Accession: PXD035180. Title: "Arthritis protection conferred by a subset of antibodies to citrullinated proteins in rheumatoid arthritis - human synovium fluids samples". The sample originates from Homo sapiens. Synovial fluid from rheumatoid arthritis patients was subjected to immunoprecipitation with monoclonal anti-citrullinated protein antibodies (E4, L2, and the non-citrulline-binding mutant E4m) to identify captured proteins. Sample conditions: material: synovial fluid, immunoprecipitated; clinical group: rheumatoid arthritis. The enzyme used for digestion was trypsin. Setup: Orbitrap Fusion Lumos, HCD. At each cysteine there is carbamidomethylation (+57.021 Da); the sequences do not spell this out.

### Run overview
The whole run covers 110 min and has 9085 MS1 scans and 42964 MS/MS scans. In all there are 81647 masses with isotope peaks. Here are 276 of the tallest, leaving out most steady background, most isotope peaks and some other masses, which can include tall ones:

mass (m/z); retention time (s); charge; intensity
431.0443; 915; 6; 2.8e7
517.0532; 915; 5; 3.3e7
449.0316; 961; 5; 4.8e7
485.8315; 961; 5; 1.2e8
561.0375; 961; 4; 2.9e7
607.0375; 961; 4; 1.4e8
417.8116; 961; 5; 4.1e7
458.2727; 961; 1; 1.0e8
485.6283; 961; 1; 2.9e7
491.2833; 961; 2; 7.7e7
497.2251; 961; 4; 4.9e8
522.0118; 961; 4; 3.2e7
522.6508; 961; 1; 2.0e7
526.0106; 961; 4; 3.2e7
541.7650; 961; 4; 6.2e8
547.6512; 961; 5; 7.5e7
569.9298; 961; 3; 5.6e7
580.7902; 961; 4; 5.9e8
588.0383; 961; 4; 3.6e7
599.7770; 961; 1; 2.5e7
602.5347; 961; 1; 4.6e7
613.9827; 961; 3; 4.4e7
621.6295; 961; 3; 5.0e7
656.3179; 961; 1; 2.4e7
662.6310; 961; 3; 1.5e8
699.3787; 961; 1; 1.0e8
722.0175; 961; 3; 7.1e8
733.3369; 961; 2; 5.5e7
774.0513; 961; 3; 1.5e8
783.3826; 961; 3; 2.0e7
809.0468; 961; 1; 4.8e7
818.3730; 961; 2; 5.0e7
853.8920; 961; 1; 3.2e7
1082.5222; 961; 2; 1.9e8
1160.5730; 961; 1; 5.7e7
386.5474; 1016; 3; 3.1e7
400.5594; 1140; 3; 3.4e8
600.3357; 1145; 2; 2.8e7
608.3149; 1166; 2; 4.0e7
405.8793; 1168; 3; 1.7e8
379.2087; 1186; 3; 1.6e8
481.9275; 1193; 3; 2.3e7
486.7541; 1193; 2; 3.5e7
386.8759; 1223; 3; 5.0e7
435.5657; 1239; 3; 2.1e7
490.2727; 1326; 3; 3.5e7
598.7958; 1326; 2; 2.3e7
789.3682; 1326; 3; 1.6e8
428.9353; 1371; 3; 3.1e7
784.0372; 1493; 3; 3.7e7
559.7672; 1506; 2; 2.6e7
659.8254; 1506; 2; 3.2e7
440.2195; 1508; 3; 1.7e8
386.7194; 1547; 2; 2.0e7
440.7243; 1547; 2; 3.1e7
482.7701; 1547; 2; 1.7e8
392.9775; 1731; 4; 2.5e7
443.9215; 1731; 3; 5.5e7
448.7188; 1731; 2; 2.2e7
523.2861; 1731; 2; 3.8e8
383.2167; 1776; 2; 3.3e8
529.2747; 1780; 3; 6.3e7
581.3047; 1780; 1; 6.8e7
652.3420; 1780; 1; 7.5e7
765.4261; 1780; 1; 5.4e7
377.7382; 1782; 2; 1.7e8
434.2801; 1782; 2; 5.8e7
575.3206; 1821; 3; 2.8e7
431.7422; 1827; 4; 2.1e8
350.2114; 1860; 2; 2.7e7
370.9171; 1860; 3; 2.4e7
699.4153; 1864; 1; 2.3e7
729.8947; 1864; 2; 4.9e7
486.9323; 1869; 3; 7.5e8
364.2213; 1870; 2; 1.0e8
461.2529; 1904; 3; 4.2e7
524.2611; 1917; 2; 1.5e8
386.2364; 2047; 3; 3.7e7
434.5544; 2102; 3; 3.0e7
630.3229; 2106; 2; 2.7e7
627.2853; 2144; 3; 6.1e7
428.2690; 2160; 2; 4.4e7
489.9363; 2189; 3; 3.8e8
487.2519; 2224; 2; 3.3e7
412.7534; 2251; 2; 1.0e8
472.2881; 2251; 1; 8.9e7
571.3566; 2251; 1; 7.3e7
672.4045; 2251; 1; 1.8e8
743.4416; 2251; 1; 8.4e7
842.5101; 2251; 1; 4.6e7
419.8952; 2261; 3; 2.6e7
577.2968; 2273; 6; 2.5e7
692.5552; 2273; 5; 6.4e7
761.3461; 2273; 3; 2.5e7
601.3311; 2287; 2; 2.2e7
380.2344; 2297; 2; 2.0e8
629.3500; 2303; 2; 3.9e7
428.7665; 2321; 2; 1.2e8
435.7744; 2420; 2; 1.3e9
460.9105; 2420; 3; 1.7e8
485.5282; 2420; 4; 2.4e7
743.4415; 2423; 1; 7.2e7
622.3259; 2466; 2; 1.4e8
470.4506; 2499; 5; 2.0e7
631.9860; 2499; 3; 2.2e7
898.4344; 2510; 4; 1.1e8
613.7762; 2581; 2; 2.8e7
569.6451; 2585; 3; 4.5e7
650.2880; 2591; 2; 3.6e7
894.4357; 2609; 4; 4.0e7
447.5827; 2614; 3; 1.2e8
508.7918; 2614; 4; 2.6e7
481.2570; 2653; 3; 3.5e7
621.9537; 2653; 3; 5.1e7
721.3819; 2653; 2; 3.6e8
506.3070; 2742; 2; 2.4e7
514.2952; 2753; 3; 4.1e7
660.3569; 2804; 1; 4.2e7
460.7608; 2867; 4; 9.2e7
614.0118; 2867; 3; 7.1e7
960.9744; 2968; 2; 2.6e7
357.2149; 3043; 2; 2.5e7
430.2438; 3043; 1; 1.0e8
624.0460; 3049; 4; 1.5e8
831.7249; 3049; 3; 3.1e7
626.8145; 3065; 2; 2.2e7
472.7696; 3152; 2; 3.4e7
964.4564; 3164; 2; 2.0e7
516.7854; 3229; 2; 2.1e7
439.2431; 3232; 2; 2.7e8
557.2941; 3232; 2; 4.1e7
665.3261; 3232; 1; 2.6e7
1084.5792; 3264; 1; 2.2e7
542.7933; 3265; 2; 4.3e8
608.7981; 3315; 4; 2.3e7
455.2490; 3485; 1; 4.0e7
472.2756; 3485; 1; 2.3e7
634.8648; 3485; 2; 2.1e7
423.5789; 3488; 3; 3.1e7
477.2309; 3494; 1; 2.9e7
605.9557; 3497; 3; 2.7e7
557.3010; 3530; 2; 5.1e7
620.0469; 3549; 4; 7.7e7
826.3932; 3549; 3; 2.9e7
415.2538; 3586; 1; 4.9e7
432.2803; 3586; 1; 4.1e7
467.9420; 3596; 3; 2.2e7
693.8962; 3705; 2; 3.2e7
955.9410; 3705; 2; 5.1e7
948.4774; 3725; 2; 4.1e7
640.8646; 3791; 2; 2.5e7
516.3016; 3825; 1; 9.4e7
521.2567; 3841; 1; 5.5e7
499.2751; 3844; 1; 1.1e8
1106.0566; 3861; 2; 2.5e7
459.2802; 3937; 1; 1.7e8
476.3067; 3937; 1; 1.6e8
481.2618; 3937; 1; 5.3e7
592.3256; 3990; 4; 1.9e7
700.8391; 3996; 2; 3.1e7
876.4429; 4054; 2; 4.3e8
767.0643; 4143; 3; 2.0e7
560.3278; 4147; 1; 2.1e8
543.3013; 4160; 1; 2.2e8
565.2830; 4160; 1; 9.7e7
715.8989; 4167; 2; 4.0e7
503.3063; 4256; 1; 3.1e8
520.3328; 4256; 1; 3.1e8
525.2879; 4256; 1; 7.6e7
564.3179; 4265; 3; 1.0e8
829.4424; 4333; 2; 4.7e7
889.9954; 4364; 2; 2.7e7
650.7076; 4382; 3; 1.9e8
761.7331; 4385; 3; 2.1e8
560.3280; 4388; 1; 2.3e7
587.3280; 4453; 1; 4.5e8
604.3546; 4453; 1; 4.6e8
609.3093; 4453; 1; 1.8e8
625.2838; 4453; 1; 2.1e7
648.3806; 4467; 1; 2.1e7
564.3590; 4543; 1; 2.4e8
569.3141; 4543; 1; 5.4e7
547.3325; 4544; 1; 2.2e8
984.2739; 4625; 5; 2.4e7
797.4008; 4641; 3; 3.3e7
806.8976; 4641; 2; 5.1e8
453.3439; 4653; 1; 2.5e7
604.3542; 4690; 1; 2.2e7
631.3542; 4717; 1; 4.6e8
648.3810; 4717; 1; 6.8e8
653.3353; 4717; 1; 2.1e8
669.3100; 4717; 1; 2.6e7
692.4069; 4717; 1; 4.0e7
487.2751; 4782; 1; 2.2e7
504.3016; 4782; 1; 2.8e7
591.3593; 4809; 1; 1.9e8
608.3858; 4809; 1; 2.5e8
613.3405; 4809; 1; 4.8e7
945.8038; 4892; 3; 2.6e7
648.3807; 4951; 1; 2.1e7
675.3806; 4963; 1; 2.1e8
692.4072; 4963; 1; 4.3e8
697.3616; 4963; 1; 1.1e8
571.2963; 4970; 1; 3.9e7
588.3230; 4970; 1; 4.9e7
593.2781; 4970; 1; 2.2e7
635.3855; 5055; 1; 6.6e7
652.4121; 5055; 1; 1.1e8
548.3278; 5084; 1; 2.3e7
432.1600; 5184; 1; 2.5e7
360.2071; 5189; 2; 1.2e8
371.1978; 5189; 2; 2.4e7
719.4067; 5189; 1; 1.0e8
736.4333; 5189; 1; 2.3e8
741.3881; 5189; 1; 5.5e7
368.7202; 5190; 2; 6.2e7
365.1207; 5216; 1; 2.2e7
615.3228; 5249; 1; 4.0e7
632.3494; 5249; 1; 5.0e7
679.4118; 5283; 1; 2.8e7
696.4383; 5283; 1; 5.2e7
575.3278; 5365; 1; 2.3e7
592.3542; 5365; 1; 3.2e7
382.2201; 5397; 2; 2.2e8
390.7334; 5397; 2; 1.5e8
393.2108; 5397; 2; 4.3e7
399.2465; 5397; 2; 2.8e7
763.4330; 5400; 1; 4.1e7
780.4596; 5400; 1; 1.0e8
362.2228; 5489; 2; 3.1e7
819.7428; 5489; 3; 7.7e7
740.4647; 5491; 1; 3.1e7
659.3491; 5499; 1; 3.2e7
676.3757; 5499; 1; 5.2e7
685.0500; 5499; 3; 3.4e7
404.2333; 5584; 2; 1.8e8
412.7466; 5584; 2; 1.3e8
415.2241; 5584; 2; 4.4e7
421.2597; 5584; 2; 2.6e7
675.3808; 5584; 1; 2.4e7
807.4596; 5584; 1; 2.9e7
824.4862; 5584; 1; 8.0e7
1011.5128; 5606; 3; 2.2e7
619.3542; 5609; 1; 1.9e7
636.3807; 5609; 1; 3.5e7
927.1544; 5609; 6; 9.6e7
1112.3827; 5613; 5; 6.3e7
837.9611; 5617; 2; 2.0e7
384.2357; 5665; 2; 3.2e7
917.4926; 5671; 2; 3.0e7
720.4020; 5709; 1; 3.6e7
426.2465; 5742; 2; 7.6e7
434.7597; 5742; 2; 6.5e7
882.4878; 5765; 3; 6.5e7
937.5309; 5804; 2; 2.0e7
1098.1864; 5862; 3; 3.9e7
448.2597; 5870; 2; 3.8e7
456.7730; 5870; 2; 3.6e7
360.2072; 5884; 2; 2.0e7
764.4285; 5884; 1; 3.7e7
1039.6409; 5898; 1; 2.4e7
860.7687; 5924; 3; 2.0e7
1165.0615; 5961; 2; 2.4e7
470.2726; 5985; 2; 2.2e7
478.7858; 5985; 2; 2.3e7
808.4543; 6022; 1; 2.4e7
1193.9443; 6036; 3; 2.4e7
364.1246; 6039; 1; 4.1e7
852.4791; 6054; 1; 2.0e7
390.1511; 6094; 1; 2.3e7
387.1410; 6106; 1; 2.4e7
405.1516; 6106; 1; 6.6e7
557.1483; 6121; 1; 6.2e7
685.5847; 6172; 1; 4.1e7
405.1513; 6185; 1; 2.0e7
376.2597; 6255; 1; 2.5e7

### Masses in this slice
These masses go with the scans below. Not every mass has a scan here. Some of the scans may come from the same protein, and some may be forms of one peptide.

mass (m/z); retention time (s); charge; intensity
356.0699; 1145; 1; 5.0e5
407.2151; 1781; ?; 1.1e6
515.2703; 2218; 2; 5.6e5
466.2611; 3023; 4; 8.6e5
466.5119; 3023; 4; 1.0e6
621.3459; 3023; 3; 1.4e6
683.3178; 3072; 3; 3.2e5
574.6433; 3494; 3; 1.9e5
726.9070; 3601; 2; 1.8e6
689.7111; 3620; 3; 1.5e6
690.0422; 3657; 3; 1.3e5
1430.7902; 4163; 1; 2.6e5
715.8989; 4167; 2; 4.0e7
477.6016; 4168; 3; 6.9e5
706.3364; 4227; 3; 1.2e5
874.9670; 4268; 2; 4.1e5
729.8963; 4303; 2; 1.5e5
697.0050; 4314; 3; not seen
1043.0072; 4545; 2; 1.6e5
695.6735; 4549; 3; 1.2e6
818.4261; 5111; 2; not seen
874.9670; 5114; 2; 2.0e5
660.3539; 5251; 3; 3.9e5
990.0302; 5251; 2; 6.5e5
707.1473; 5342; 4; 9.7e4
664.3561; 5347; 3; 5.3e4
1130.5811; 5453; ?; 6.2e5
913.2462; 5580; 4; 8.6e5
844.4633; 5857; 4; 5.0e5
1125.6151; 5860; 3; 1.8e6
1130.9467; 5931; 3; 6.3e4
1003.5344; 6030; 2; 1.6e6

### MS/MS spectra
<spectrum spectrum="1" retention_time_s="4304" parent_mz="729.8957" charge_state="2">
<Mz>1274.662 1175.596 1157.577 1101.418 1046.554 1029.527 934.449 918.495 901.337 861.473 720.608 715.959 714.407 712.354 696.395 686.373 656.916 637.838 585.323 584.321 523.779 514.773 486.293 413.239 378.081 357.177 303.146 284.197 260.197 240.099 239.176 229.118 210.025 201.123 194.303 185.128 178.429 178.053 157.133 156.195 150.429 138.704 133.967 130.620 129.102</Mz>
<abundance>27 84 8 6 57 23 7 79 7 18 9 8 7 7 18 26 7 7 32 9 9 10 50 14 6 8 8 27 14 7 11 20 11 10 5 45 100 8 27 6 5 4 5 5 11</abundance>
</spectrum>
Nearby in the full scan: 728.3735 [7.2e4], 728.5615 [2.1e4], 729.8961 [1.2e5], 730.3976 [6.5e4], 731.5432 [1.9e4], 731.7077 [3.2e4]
Candidate sequences:
1) ALVEQGFT(+27.99)VPEIK | 90%
From: Apolipoprotein B-100 (APOB, P04114)
Peak identities:
y2 260.197
y4 486.293
y6 714.407
y7 861.473
y8 918.495
y9 1046.554
y9^2+ 523.779
y10 1175.596
y11 1274.662
y11^2+ 637.838
b2 185.128
b3 284.197
b4 413.239
y1-H2O 129.102
y6-H2O 696.395
y9-NH3 1029.527
y9-H2O^2+ 514.773
y10-H2O 1157.577
a2 157.133
internal VE-CO 201.123
internal VE 229.118
internal VEQ 357.177

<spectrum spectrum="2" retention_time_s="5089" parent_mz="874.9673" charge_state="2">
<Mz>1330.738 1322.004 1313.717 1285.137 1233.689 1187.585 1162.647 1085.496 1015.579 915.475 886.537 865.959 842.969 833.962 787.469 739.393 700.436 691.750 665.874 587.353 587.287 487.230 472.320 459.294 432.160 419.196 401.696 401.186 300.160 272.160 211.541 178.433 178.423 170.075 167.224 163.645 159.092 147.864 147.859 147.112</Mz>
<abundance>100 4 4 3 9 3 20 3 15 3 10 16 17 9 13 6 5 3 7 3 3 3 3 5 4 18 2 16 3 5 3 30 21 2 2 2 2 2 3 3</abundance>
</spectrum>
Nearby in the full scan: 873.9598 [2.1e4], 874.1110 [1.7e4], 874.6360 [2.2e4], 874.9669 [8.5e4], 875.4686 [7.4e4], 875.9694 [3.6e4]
Candidate sequences:
1) LGTM(+15.99)PAFEVSLQALQK | 99%
From: Apolipoprotein B-100 (APOB, P04114)
Peak identities:
y1 147.112
y4 459.294
y5 587.353
y6 700.436
y7 787.469
y8 886.537
y9 1015.579
y10 1162.647
y11 1233.689
y12 1330.738
y12^2+ 665.874
y13^2+ 739.393
b3 272.160
b4 419.196
b6 587.287
y12-NH3 1313.717
b4-H2O 401.186
precursor-CH4SO^2+ 842.969
precursor-H2O^2+ 865.959

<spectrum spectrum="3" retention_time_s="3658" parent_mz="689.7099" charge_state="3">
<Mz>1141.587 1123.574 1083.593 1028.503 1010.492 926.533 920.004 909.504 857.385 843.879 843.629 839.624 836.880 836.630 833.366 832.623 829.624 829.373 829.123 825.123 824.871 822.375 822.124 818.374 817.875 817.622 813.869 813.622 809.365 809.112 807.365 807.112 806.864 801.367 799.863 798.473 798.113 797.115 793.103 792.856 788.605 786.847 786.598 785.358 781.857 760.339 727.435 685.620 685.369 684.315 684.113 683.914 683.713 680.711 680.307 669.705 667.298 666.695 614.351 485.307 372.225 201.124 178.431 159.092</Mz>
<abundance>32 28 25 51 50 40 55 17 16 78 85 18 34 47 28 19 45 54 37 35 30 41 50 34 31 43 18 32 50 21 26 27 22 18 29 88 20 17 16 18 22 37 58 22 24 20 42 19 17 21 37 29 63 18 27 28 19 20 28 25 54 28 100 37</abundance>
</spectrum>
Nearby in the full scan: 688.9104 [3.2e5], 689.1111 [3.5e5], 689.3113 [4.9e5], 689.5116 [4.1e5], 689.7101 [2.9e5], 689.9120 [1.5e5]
Candidate sequences:
1) EVTQRLN(+0.98)GEIQALELPQK | 85%
From: Apolipoprotein B-100 (APOB, P04114)
Peak identities:
y3 372.225
y4 485.307
y5 614.351
y6 727.435
y7 798.473
y8 926.533
y16^2+ 920.004
b9 1028.503
b10 1141.587
y8-NH3 909.504
b9-H2O 1010.492
b10-H2O 1123.574
a2 201.124

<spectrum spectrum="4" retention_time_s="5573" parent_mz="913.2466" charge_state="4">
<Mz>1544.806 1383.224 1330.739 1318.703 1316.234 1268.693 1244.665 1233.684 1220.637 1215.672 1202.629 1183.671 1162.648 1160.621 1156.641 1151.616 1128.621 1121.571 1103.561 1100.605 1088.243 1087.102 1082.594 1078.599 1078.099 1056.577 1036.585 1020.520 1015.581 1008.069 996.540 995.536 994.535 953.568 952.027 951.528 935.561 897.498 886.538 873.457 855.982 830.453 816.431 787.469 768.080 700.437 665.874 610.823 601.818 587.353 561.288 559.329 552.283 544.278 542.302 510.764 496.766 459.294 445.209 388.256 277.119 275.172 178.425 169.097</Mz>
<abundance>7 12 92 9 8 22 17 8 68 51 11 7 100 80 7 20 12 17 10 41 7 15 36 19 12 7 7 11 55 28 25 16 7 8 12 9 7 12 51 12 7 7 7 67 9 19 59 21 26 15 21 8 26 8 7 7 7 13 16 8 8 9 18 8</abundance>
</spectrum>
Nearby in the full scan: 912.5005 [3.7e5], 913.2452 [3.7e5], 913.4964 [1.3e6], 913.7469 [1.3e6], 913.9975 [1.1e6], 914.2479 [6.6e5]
Relative to scan 2, this peptide measures about 1901.04 Da heavier. Recurring here: scan 2's y6, y7, y8, y9, y10, y11, y12 and y12^2+.
Candidate sequences:
1) M(+15.99)KALVEQGFTVPEIKTILGTM(+15.99)PAFEVSLQALQK | 99%
From: Apolipoprotein B-100 (APOB, P04114)
Peak identities:
y2 275.172
y3 388.256
y4 459.294
y5 587.353
y6 700.437
y7 787.469
y8 886.538
y9 1015.581
y10 1162.648
y11 1233.684
y12 1330.739
y12^2+ 665.874
y22^2+ 1215.672
b5 559.329
b7 816.431
b8 873.457
b9 1020.520
b9^2+ 510.764
b10 1121.571
b10^2+ 561.288
b11 1220.637
b11^2+ 610.823
b17^2+ 951.528
b18^2+ 1008.069
b19^2+ 1036.585
b20^2+ 1087.102
b21^2+ 1160.621
b23^2+ 1244.665
b30^3+ 1088.243
y22-CH4SO^2+ 1183.671
b5-NH3 542.302
b10-H2O 1103.561
b10-H2O^2+ 552.283
b11-CH4SO 1156.641
b11-H2O 1202.629
b11-H2O^2+ 601.818
b20-H2O^2+ 1078.099
b20-NH3^2+ 1078.599
b21-H2O^2+ 1151.616
internal PA 169.097
internal FE 277.119
internal PAFE 445.209
internal PAFEV 544.278
b17^2+ isotope 952.027

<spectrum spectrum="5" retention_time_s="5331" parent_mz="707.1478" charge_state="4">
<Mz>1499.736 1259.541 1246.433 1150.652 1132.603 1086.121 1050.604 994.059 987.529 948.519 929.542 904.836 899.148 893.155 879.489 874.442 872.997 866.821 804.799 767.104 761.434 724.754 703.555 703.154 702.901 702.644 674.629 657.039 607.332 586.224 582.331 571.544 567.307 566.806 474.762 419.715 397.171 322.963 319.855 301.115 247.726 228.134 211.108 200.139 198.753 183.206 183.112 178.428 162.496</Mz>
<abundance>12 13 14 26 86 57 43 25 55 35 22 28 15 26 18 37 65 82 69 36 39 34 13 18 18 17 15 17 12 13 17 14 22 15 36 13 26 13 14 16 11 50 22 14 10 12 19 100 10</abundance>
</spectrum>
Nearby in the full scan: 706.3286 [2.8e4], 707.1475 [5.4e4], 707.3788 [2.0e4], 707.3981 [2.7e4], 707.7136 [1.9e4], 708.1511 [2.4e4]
Candidate sequences:
1) LNGEIQALELPQKAEALKLFLEETK | 90%
From: Apolipoprotein B-100 (APOB, P04114)
Peak identities:
y7 879.489
y15^2+ 872.997
y15^3+ 582.331
y16^2+ 929.542
y17^2+ 994.059
y18^2+ 1050.604
y19^2+ 1086.121
y20^3+ 767.104
y21^3+ 804.799
y23^3+ 866.821
y24^3+ 904.836
b2 228.134
b2-NH3 211.108
b4-NH3 397.171
a2 200.139
precursor-H2O^4+ 702.644
precursor-NH3^4+ 702.901
internal NGE 301.115
precursor-NH3^4+ isotope 703.154

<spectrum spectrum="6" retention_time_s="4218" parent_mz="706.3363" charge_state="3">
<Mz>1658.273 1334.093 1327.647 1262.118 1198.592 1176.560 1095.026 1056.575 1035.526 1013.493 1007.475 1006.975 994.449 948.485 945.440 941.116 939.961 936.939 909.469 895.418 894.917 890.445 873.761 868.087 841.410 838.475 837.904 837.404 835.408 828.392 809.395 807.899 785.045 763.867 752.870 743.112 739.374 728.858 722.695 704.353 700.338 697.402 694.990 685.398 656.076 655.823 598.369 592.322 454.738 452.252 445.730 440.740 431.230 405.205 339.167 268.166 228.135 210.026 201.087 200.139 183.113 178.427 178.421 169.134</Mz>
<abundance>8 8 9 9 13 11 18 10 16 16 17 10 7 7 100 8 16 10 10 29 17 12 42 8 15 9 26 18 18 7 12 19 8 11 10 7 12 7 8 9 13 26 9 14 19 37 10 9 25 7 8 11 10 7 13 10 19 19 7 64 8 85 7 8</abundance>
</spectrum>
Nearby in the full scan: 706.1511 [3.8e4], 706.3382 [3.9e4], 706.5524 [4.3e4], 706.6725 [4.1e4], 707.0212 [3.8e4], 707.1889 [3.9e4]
Candidate sequences:
1) NLTDFAEQYSIQDW(+31.99)AKR | 85%
From: Apolipoprotein B-100 (APOB, P04114)
Peak identities:
y4 592.322
y6 835.408
y7 948.485
y8 1035.526
y9 1198.592
y12^2+ 763.867
y13^2+ 837.404
y14^2+ 894.917
y15^2+ 945.440
b2 228.135
y13-H2O^2+ 828.392
a2 200.139
precursor-H2O^3+ 700.338
y13^2+ isotope 837.904
y14^2+ isotope 895.418

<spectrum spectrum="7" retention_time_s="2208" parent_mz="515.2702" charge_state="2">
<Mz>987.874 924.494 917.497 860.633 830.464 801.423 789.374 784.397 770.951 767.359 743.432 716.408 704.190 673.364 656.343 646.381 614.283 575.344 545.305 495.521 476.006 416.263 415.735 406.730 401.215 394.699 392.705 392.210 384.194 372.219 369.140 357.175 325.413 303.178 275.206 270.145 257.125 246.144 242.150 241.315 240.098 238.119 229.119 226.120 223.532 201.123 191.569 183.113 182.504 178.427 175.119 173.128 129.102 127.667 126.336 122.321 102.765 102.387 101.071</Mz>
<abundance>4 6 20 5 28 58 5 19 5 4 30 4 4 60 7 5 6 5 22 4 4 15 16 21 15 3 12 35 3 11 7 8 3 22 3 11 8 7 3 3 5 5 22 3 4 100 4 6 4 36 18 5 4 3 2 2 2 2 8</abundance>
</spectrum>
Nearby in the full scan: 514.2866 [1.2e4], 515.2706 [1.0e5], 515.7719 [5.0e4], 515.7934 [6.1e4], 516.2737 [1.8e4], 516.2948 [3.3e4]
Candidate sequences:
1) DIQQELQR | 99%
From: Apolipoprotein B-100 (APOB, P04114)
Peak identities:
y1 175.119
y2 303.178
y3 416.263
y4 545.305
y5 673.364
y6 801.423
y6^2+ 401.215
b2 229.119
b3 357.175
b5 614.283
y5-NH3 656.343
y6-NH3 784.397
y6-H2O^2+ 392.210
y6-NH3^2+ 392.705
a2 201.123
internal IQ 242.150
internal QQ 257.125
imm(Q) 101.071

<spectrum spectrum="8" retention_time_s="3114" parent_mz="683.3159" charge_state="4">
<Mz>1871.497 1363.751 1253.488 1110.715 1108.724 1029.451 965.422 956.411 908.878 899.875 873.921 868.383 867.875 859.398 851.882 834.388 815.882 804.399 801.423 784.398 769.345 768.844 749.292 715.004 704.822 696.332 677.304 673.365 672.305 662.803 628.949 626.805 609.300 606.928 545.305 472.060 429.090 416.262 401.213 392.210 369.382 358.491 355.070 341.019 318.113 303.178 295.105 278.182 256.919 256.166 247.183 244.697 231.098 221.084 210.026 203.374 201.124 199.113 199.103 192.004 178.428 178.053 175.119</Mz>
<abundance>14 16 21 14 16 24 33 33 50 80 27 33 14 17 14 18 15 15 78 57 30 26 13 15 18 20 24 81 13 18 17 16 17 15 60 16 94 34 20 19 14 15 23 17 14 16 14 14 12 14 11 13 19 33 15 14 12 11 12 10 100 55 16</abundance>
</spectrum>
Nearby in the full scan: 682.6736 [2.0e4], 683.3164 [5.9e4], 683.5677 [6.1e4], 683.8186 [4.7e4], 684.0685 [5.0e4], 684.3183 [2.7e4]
Against scan 7, this peptide measures about 1700.71 Da heavier. The peaks in common include that scan's y1, y2, y3, y4, y5, y6 and y6^2+.
Candidate sequences:
1) ETLEDTRDRM(+15.99)YQM(+15.99)DIQQELQR | 90%
From: Apolipoprotein B-100 (APOB, P04114)
Peak identities:
y1 175.119
y2 303.178
y3 416.262
y4 545.305
y5 673.365
y6 801.423
y6^2+ 401.213
y16^3+ 715.004
b2 231.098
b14^2+ 908.878
b15^2+ 965.422
b16^2+ 1029.451
y6-NH3 784.398
y6-H2O^2+ 392.210
b12-H2O^2+ 768.844
b14-H2O^2+ 899.875
b15-H2O^2+ 956.411
b12-H2O^2+ isotope 769.345

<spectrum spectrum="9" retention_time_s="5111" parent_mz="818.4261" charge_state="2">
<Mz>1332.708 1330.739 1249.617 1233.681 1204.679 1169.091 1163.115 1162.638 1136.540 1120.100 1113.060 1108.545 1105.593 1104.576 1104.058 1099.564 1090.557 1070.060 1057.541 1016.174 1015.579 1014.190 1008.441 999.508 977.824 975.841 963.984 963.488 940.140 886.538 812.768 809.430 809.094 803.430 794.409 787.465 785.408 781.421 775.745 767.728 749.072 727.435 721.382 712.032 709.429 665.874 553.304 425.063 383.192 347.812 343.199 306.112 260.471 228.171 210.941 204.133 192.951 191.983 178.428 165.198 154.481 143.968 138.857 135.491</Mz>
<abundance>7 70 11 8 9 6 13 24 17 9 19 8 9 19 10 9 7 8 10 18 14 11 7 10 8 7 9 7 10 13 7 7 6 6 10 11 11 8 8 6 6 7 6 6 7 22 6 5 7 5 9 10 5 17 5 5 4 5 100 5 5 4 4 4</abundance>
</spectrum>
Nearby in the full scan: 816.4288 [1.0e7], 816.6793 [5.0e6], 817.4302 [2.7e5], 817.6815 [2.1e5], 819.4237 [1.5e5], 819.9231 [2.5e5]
Relative to scan 2, the neutral mass is about 113.08 Da lighter. Recurring here: scan 2's y7, y8, y9, y10, y11, y12 and y12^2+. Moved by the same mass: that scan's b4 to 306.112 (b3 here).
Candidate sequences:
1) GTM(+15.99)PAFEVSLQALQK | 85%
From: Apolipoprotein B-100 (APOB, P04114)
Peak identities:
y7 787.465
y8 886.538
y9 1015.579
y10 1162.638
y11 1233.681
y12 1330.739
y12^2+ 665.874
b3 306.112
precursor-H2O^2+ 809.430

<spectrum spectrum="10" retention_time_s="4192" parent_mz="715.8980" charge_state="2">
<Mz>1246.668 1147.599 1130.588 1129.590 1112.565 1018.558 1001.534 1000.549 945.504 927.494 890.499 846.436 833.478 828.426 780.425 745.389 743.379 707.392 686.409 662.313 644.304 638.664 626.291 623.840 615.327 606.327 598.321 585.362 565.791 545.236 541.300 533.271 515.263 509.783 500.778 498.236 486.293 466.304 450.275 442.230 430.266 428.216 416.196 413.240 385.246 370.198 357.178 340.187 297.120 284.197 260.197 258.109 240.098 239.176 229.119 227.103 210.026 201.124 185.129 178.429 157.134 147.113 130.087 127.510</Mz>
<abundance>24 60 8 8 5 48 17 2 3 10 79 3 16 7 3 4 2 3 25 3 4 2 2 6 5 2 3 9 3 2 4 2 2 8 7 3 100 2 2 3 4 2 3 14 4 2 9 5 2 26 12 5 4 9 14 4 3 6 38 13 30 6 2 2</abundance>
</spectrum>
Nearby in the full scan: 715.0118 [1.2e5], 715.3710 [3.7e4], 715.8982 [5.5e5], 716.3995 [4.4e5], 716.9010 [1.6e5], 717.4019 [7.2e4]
Relative to scan 1, the neutral mass is about 28.00 Da lighter. Shared peaks include scan 1's b2, b3, b4, y2 and y4. Moved by the same mass, divided by the ion's charge: scan 1's y6 to 686.409, y7 to 833.478, y8 to 890.499, y9 to 1018.558, y9^2+ to 509.783.
Candidate sequences:
1) ALVEQGFTVPEIK | 99%
From: Apolipoprotein B-100 (APOB, P04114)
Peak identities:
y1 147.113
y2 260.197
y4 486.293
y5 585.362
y6 686.409
y7 833.478
y8 890.499
y9 1018.558
y9^2+ 509.783
y10 1147.599
y11 1246.668
y11^2+ 623.840
b2 185.129
b3 284.197
b4 413.240
b5 541.300
b6 598.321
b7 745.389
b8 846.436
b9 945.504
y1-NH3 130.087
y9-H2O 1000.549
y9-NH3 1001.534
y9-H2O^2+ 500.778
y10-H2O 1129.590
y10-NH3^2+ 565.791
y11-NH3^2+ 615.327
b8-H2O 828.426
b9-H2O 927.494
a2 157.134
a4 385.246
precursor-NH3^2+ 707.392
internal TV 201.124
internal PE 227.103
internal VE 229.119
internal EQ-H2O 240.098
internal EQ 258.109
internal PEI 340.187
internal VEQ 357.178
y10-H2O isotope 1130.588

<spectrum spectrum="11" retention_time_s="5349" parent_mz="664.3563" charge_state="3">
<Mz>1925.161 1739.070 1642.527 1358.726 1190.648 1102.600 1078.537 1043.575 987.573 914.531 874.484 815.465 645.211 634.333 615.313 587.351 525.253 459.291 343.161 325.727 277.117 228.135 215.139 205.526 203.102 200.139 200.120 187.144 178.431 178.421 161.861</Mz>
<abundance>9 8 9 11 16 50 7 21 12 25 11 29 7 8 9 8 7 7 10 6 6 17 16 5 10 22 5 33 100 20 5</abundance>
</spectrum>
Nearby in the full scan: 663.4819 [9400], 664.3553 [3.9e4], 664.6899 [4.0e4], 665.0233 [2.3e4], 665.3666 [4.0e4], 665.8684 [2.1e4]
Candidate sequences:
1) TILGTM(+15.99)PAFEVS(+27.99)LQALQK | 40%
From: Apolipoprotein B-100 (APOB, P04114), if the peptide is right
Peak identities:
y4 459.291
y5 587.351
y7 815.465
y8 914.531
y9 1043.575
y10 1190.648
y12 1358.726
b2 215.139
b6-H2O 615.313
a2 187.144

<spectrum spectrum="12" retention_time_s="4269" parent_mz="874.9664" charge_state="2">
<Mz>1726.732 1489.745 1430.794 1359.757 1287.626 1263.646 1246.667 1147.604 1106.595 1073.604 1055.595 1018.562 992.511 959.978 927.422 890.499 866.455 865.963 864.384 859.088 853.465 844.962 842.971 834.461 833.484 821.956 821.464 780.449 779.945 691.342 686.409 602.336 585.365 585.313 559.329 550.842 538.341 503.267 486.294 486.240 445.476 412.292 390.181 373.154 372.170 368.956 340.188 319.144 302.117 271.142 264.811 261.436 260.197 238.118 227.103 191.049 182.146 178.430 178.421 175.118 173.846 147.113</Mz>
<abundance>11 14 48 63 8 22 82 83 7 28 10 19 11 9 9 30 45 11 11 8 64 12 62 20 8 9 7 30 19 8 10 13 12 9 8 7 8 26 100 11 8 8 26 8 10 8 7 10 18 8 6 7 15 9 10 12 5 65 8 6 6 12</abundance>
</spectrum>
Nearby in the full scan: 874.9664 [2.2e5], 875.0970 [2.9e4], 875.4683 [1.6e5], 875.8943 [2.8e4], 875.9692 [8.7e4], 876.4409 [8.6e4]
Compared with scan 10, the neutral mass is about 318.14 Da heavier. The peaks in common include that scan's y4, y5, y6, y7, y8, y9, y10 and y11. Moved by the same mass: that scan's b2 to 503.267 (b4 here), b3 to 602.336 (b5 here), b9 to 1263.646 (b11 here).
Candidate sequences:
1) (+43.01)-M(+15.99)KALVEQGFTVPEIK | 90%
From: Apolipoprotein B-100 (APOB, P04114)
Peak identities:
y1 147.113
y2 260.197
y4 486.294
y5 585.365
y6 686.409
y7 833.484
y8 890.499
y9 1018.562
y10 1147.604
y11 1246.667
y12 1359.757
y13 1430.794
y14^2+ 779.945
b1 191.049
b2 319.144
b3 390.181
b4 503.267
b5 602.336
b11 1263.646
b13 1489.745
b2-NH3 302.117
b3-H2O 372.170
b3-NH3 373.154
b4-NH3 486.240
b5-CH4SO 538.341
b5-NH3 585.313
precursor-CH4SO^2+ 842.971
precursor-H2O^2+ 865.963
precursor-NH3^2+ 866.455
internal PE 227.103
internal PEI 340.188
internal KALV 412.292
y14^2+ isotope 780.449

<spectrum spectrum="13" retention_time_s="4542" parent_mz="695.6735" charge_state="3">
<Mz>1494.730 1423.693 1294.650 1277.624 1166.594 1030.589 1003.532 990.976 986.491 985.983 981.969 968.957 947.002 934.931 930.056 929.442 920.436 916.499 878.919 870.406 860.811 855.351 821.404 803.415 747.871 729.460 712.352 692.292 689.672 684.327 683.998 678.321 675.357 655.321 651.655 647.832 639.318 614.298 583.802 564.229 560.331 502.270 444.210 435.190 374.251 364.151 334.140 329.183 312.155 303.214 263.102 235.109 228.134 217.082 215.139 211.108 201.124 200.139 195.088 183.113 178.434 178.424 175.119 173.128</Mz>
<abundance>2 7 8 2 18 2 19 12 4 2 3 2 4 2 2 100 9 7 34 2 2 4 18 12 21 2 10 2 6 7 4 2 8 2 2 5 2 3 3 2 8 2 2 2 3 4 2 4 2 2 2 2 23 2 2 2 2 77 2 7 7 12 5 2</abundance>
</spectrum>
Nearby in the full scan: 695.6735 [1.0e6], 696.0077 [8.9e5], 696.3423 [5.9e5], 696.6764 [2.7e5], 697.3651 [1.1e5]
Relative to scan 6, this peptide measures about 31.99 Da lighter. Recurring here: that scan's b2. Shifted by that mass: that scan's y4 to 560.331, y6 to 803.415, y7 to 916.499, y8 to 1003.532, y9 to 1166.594.
Candidate sequences:
1) NLTDFAEQYSIQDWAKR | 99%
From: Apolipoprotein B-100 (APOB, P04114)
Peak identities:
y1 175.119
y2 303.214
y3 374.251
y4 560.331
y5 675.357
y6 803.415
y7 916.499
y8 1003.532
y8^2+ 502.270
y9 1166.594
y9^2+ 583.802
y10 1294.650
y10^2+ 647.832
y11 1423.693
y11^2+ 712.352
y12 1494.730
y12^2+ 747.871
y13^2+ 821.404
y14^2+ 878.919
y15^2+ 929.442
y16^2+ 985.983
b2 228.134
b3 329.183
b4 444.210
y10-NH3 1277.624
y10-NH3^2+ 639.318
y14-NH3^2+ 870.406
y15-H2O^2+ 920.436
b2-NH3 211.108
b3-NH3 312.155
a2 200.139
precursor-H2O^3+ 689.672
internal SI-CO 173.128
internal SI-H2O 183.113
internal SI 201.124
internal LT 215.139
internal TD 217.082
internal DF-CO 235.109
internal DF 263.102
internal DFA 334.140
internal TDF 364.151
internal TDFA 435.190
y16^2+ isotope 986.491

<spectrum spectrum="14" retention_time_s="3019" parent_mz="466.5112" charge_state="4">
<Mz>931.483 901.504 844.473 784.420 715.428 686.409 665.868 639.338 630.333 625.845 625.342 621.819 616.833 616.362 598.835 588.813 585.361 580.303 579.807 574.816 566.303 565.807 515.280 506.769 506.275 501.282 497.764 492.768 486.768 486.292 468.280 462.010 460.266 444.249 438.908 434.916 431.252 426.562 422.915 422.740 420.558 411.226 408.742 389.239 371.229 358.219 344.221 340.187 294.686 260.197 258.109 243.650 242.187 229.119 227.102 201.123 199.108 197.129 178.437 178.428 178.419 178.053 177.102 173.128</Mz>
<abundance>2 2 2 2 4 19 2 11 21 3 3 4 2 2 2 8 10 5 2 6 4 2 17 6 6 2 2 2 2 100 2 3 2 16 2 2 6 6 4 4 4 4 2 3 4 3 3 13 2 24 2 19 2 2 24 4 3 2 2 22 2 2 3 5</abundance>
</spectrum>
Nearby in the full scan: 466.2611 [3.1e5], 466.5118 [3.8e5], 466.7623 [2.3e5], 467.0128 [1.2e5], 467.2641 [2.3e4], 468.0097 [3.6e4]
Candidate sequences:
1) RM(+15.99)KALVEQGFTVPEIK isolated at M+1 | 99%
From: Apolipoprotein B-100 (APOB, P04114)
Peak identities:
y2 260.197
y3 389.239
y4 486.292
y4^2+ 243.650
y5 585.361
y6 686.409
b5 616.362
b6 715.428
b6^2+ 358.219
b7 844.473
b7^2+ 422.740
b8^2+ 486.768
b9^2+ 515.280
b10^2+ 588.813
b11^2+ 639.338
b11^3+ 426.562
y2-H2O 242.187
y3-H2O 371.229
y4-H2O 468.280
b9-H2O^2+ 506.275
b9-NH3^2+ 506.769
b10-H2O^2+ 579.807
b10-NH3^2+ 580.303
b11-H2O^2+ 630.333
internal TV-CO 173.128
internal VP 197.129
internal PE-CO 199.108
internal TV 201.123
internal PE 227.102
internal VE 229.119
internal EQ 258.109
internal PEI 340.187

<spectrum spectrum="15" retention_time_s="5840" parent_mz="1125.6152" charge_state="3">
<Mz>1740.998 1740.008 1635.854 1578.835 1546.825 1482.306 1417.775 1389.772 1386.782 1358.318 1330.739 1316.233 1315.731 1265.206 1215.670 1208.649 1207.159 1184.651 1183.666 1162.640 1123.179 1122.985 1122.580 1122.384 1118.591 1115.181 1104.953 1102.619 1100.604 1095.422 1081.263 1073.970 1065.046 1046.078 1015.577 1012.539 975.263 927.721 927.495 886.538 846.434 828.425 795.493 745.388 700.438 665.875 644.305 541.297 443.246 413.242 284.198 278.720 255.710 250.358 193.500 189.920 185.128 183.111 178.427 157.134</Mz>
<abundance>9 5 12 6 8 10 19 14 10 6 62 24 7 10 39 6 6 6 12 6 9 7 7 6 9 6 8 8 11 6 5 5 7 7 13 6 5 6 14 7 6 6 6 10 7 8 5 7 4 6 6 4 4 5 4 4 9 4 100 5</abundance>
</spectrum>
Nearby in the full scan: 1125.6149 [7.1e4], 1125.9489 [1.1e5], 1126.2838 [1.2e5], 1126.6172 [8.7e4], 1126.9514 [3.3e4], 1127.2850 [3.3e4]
Relative to scan 4, the neutral mass is about 275.13 Da lighter. Recurring here: scan 4's y6, y8, y9, y10, y12, y12^2+ and y22^2+. Shifted by that mass: scan 4's b5 to 284.198 (b3 here), b7 to 541.297 (b5 here), b9 to 745.388 (b7 here), b10 to 846.434 (b8 here).
Candidate sequences:
1) ALVEQGFTVPEIKTILGTM(+15.99)PAFEVSLQALQK | 99%
From: Apolipoprotein B-100 (APOB, P04114)
Peak identities:
y6 700.438
y8 886.538
y9 1015.577
y10 1162.640
y12 1330.739
y12^2+ 665.875
y14 1578.835
y15 1635.854
y19^2+ 1046.078
y20^2+ 1102.619
y22^2+ 1215.670
y23^2+ 1265.206
y24^2+ 1315.731
y26^2+ 1417.775
b2 185.128
b3 284.198
b4 413.242
b5 541.297
b7 745.388
b8 846.434
b16 1740.008
y22-CH4SO^2+ 1183.666
y22-NH3^2+ 1207.159
b8-H2O 828.425
b9-H2O 927.495
a2 157.134
b16 isotope 1740.998

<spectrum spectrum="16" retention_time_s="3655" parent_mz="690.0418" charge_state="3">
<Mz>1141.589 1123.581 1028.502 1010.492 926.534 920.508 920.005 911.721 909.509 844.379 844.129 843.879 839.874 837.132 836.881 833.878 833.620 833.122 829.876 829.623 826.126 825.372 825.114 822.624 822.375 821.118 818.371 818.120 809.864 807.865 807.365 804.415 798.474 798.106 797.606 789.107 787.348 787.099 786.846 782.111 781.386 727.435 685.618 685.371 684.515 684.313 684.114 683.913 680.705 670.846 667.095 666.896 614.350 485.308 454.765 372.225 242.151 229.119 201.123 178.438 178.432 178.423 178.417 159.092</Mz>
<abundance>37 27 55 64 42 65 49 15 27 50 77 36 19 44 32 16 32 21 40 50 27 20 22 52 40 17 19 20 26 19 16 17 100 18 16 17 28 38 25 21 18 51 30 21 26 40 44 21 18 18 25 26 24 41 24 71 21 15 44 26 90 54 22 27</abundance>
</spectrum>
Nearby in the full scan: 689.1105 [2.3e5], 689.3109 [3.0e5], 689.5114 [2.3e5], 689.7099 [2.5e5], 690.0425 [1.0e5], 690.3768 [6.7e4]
Candidate sequences:
1) EVTQRLN(+0.98)GEIQALELPQK isolated at M+1 | 70%
2) EVTQ(+0.98)RLNGEIQALELPQK isolated at M+1 | 20%
From: Apolipoprotein B-100 (APOB, P04114)
Peak identities for the leading candidate:
y3 372.225
y4 485.308
y5 614.350
y6 727.435
y7 798.474
y8 926.534
y16^2+ 920.005
b2 229.119
b9 1028.502
b10 1141.589
b12^2+ 670.846
y8-NH3 909.509
y8-H2O^2+ 454.765
b9-H2O 1010.492
b10-H2O 1123.581
a2 201.123
y16^2+ isotope 920.508

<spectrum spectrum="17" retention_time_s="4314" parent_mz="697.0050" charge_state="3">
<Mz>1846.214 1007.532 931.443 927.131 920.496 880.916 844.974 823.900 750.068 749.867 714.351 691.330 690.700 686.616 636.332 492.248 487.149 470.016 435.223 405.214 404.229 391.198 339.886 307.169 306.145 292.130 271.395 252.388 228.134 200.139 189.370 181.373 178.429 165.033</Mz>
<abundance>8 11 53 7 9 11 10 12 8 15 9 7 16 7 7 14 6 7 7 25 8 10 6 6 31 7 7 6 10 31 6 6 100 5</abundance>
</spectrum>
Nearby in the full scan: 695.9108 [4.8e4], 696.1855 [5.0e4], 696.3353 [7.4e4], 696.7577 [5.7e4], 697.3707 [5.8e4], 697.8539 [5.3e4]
Candidate sequences:
1) NLTDFAEQYSIQDW(+3.99)AKR | 35%
From: Apolipoprotein B-100 (APOB, P04114), if the peptide is right
Peak identities:
y7 920.496
y8 1007.532
y11^2+ 714.351
y12^2+ 749.867
y14^2+ 880.916
y15^2+ 931.443
b2 228.134
a2 200.139
precursor-NH3^3+ 691.330
internal QYSI 492.248

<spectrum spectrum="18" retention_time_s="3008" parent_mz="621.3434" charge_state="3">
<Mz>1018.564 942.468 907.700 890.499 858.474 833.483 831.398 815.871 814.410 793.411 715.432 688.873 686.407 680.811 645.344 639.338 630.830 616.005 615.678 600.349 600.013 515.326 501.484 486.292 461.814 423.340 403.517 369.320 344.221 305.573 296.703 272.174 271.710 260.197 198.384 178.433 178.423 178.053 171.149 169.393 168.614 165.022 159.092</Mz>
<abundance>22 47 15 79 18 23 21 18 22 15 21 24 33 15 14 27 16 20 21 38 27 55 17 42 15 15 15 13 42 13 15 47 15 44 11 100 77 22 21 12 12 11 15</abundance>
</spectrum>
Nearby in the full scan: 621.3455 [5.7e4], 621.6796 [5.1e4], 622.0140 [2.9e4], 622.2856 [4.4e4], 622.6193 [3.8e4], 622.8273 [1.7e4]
Against scan 12, this peptide measures about 113.09 Da heavier. Shared peaks include that scan's y2, y4, y6, y7, y8 and y9. Moved by the same mass: scan 12's b5 to 715.432 (b6 here).
Candidate sequences:
1) RM(+15.99)KALVEQGFTVPEIK | 99%
From: Apolipoprotein B-100 (APOB, P04114)
Peak identities:
y2 260.197
y4 486.292
y6 686.407
y7 833.483
y8 890.499
y9 1018.564
b6 715.432
b11^2+ 639.338
b12^2+ 688.873
b15^2+ 858.474
b11-NH3^2+ 630.830
b14-NH3^2+ 793.411
precursor-CH4SO^3+ 600.013
precursor-NH3^3+ 615.678
precursor-CH4SO^3+ isotope 600.349

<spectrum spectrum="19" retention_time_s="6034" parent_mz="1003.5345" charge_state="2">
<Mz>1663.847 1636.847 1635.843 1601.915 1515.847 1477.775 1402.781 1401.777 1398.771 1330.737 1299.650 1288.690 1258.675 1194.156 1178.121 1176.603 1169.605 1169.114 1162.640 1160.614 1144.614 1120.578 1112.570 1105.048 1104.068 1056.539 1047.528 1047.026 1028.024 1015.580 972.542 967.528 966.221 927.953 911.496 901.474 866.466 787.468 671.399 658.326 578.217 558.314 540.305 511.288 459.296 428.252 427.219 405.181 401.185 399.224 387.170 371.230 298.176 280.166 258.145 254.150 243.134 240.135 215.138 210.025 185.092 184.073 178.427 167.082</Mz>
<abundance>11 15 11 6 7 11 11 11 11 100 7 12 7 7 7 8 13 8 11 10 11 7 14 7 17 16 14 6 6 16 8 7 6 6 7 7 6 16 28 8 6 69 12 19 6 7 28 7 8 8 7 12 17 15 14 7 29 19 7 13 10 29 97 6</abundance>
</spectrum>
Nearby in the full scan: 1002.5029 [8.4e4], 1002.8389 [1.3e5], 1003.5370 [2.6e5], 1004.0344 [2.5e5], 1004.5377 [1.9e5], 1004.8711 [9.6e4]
Relative to scan 2, the neutral mass is about 257.13 Da heavier. Recurring here: scan 2's y4, y7, y9, y10 and y12.
Candidate sequences:
1) (+43.01)-TILGTM(+15.99)PAFEVSLQALQK | 80%
From: Apolipoprotein B-100 (APOB, P04114), if the peptide is right
Peak identities:
y4 459.296
y7 787.468
y9 1015.580
y10 1162.640
y12 1330.737
y13 1477.775
y15 1635.843
b2 258.145
b3 371.230
b4 428.252
b2-H2O 240.135
b5-H2O 511.288
b6-H2O 658.326
b10-CH4SO 1056.539
y15 isotope 1636.847

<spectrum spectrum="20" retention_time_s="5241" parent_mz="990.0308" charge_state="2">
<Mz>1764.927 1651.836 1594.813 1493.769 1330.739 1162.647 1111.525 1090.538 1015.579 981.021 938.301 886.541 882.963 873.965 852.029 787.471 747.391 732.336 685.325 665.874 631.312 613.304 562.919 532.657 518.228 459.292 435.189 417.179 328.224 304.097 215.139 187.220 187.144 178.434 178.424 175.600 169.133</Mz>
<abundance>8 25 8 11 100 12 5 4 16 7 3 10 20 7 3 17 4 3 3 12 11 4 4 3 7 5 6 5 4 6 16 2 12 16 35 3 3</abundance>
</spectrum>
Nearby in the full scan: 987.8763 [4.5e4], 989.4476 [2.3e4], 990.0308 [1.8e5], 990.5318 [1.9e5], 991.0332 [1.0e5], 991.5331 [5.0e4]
Against scan 2, this peptide measures about 230.13 Da heavier. Shared peaks include scan 2's y4, y7, y8, y9, y10, y12 and y12^2+.
Candidate sequences:
1) TILGTM(+31.99)PAFEVSLQALQK | 90%
From: Apolipoprotein B-100 (APOB, P04114)
Peak identities:
y4 459.292
y7 787.471
y8 886.541
y9 1015.579
y10 1162.647
y12 1330.739
y12^2+ 665.874
y13 1493.769
y13^2+ 747.391
y14 1594.813
y15 1651.836
y16 1764.927
y16^2+ 882.963
b2 215.139
b3 328.224
y16-H2O^2+ 873.965
b6-H2O 631.312
a2 187.144
precursor-H2O^2+ 981.021
internal LGTM(+31.99) 435.189

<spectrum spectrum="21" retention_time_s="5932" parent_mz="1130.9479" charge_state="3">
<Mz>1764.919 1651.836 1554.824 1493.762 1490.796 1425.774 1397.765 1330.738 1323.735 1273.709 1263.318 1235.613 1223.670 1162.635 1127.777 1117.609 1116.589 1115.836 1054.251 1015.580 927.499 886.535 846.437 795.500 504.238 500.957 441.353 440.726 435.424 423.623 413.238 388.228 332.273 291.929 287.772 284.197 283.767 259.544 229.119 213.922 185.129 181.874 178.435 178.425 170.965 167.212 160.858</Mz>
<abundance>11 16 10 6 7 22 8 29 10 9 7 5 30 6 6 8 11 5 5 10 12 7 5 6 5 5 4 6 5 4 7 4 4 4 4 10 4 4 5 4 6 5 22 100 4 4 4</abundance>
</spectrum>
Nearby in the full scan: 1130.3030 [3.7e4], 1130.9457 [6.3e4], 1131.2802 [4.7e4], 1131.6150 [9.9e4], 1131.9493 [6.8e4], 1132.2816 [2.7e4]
Candidate sequences:
1) ALVEQGFTVPEIKTILGTM(+31.99)PAFEVSLQALQK | 40%
From: Apolipoprotein B-100 (APOB, P04114), if the peptide is right
Peak identities:
y8 886.535
y9 1015.580
y12 1330.738
y13 1493.762
y15 1651.836
y16 1764.919
y22^2+ 1223.670
y24^2+ 1323.735
y26^2+ 1425.774
b2 185.129
b3 284.197
b4 413.238
b8 846.437
b9-H2O 927.499

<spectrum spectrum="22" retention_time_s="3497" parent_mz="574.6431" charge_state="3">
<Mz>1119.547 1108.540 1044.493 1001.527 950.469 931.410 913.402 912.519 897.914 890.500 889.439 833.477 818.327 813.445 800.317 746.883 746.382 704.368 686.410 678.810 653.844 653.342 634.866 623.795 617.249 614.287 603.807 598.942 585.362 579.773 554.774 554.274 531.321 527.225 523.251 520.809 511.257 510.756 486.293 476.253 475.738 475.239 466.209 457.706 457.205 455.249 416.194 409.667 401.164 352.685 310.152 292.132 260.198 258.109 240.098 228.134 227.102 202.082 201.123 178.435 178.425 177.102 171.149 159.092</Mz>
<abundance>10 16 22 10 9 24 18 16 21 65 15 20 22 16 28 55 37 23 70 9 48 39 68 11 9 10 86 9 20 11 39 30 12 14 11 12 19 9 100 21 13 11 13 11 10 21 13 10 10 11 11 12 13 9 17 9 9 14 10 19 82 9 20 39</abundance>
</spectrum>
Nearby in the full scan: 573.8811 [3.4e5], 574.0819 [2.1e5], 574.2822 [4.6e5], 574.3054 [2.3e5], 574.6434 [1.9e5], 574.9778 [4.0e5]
Compared with scan 10, the neutral mass is about 291.13 Da heavier. The peaks in common include that scan's y2, y4, y5, y6, y7 and y8. Moved by the same mass: scan 10's b2 to 476.253 (b4 here), b4 to 704.368 (b6 here), b6 to 889.439 (b8 here).
Candidate sequences:
1) M(+31.99)KALVEQGFTVPEIK | 85%
From: Apolipoprotein B-100 (APOB, P04114)
Peak identities:
y2 260.198
y4 486.293
y5 585.362
y6 686.410
y7 833.477
y8 890.500
b2 292.132
b4 476.253
b6 704.368
b6^2+ 352.685
b8 889.439
y9-NH3 1001.527
b10-H2O 1119.547

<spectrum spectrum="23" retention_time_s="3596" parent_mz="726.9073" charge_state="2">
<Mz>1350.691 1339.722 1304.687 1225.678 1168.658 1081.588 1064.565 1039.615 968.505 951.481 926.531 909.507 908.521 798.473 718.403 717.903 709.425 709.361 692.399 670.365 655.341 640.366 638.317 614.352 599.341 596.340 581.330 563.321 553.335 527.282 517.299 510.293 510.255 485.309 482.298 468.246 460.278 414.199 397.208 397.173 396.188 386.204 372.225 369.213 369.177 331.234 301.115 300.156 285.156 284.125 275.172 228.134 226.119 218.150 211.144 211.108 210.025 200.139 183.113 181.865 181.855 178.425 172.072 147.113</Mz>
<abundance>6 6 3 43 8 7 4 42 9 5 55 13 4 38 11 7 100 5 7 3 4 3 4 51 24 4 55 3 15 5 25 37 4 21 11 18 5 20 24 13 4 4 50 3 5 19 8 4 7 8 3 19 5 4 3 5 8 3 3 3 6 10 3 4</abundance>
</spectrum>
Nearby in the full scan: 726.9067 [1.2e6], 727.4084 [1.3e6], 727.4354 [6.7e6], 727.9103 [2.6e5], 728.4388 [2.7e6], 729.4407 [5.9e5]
Compared with scan 3, this peptide measures about 614.31 Da lighter. Shared peaks include scan 3's y3, y4, y5, y7 and y8. Shifted by that mass: that scan's b9 to 414.199 (b4 here), b10 to 527.282 (b5 here).
Candidate sequences:
1) LNGEIQALELPQK | 99%
From: Apolipoprotein B-100 (APOB, P04114)
Peak identities:
y1 147.113
y2 275.172
y3 372.225
y4 485.309
y5 614.352
y7 798.473
y8 926.531
y9 1039.615
y10 1168.658
y11 1225.678
y12 1339.722
y12^2+ 670.365
b2 228.134
b3 285.156
b4 414.199
b5 527.282
b6 655.341
b9 968.505
b10 1081.588
y5-H2O 596.340
y6-H2O 709.425
y8-H2O 908.521
y8-NH3 909.507
b2-NH3 211.108
b4-H2O 396.188
b4-NH3 397.173
b5-NH3 510.255
b6-NH3 638.317
b9-NH3 951.481
b10-NH3 1064.565
a2 200.139
a4 386.204
precursor-H2O^2+ 717.903
internal NG 172.072
internal LP 211.144
internal PQ 226.119
internal GEI 300.156
internal NGE 301.115
internal ELPQ 468.246
precursor-H2O^2+ isotope 718.403

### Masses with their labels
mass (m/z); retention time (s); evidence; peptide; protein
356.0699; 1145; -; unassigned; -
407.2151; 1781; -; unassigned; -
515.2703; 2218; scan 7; DIQQELQR; APOB
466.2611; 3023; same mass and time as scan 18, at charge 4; RM(+15.99)KALVEQGFTVPEIK; APOB
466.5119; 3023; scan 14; RM(+15.99)KALVEQGFTVPEIK isolated at M+1; APOB
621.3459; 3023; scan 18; RM(+15.99)KALVEQGFTVPEIK; APOB
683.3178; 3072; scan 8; ETLEDTRDRM(+15.99)YQM(+15.99)DIQQELQR; APOB
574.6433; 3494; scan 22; M(+31.99)KALVEQGFTVPEIK; APOB
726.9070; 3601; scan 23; LNGEIQALELPQK; APOB
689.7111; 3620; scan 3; EVTQRLN(+0.98)GEIQALELPQK; APOB
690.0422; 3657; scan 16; EVTQRLN(+0.98)GEIQALELPQK isolated at M+1 (uncertain); APOB
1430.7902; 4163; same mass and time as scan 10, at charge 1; ALVEQGFTVPEIK; APOB
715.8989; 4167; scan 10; ALVEQGFTVPEIK; APOB
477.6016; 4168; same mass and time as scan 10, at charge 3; ALVEQGFTVPEIK; APOB
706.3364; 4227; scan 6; NLTDFAEQYSIQDW(+31.99)AKR; APOB
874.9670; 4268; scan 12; (+43.01)-M(+15.99)KALVEQGFTVPEIK; APOB
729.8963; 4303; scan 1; ALVEQGFT(+27.99)VPEIK; APOB
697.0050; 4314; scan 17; NLTDFAEQYSIQDW(+3.99)AKR (only a guess); APOB, if the peptide is right
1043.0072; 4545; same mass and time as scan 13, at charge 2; NLTDFAEQYSIQDWAKR; APOB
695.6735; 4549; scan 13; NLTDFAEQYSIQDWAKR; APOB
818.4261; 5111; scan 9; GTM(+15.99)PAFEVSLQALQK; APOB
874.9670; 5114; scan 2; LGTM(+15.99)PAFEVSLQALQK; APOB
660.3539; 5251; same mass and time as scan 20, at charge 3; TILGTM(+31.99)PAFEVSLQALQK; APOB
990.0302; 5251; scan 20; TILGTM(+31.99)PAFEVSLQALQK; APOB
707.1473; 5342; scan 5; LNGEIQALELPQKAEALKLFLEETK; APOB
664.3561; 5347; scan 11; TILGTM(+15.99)PAFEVS(+27.99)LQALQK (only a guess); APOB, if the peptide is right
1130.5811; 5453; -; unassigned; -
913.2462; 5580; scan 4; M(+15.99)KALVEQGFTVPEIKTILGTM(+15.99)PAFEVSLQALQK; APOB
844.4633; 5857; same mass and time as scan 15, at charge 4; ALVEQGFTVPEIKTILGTM(+15.99)PAFEVSLQALQK; APOB
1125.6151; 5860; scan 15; ALVEQGFTVPEIKTILGTM(+15.99)PAFEVSLQALQK; APOB
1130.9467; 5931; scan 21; ALVEQGFTVPEIKTILGTM(+31.99)PAFEVSLQALQK (only a guess); APOB, if the peptide is right
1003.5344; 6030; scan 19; (+43.01)-TILGTM(+15.99)PAFEVSLQALQK (uncertain); APOB, if the peptide is right

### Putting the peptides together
- Scans 1, 2, 3, 4, 5, 6, 7, 8, 9, 10, 12, 13, 14, 15, 16, 18, 20, 22 and 23: 14 peptides of Apolipoprotein B-100 (APOB, P04114). These scans cover residues 2445-2474, 2514-2534 and 2560-2609 of its 4563 residues. Scans 11, 17, 19 and 21 may belong here too.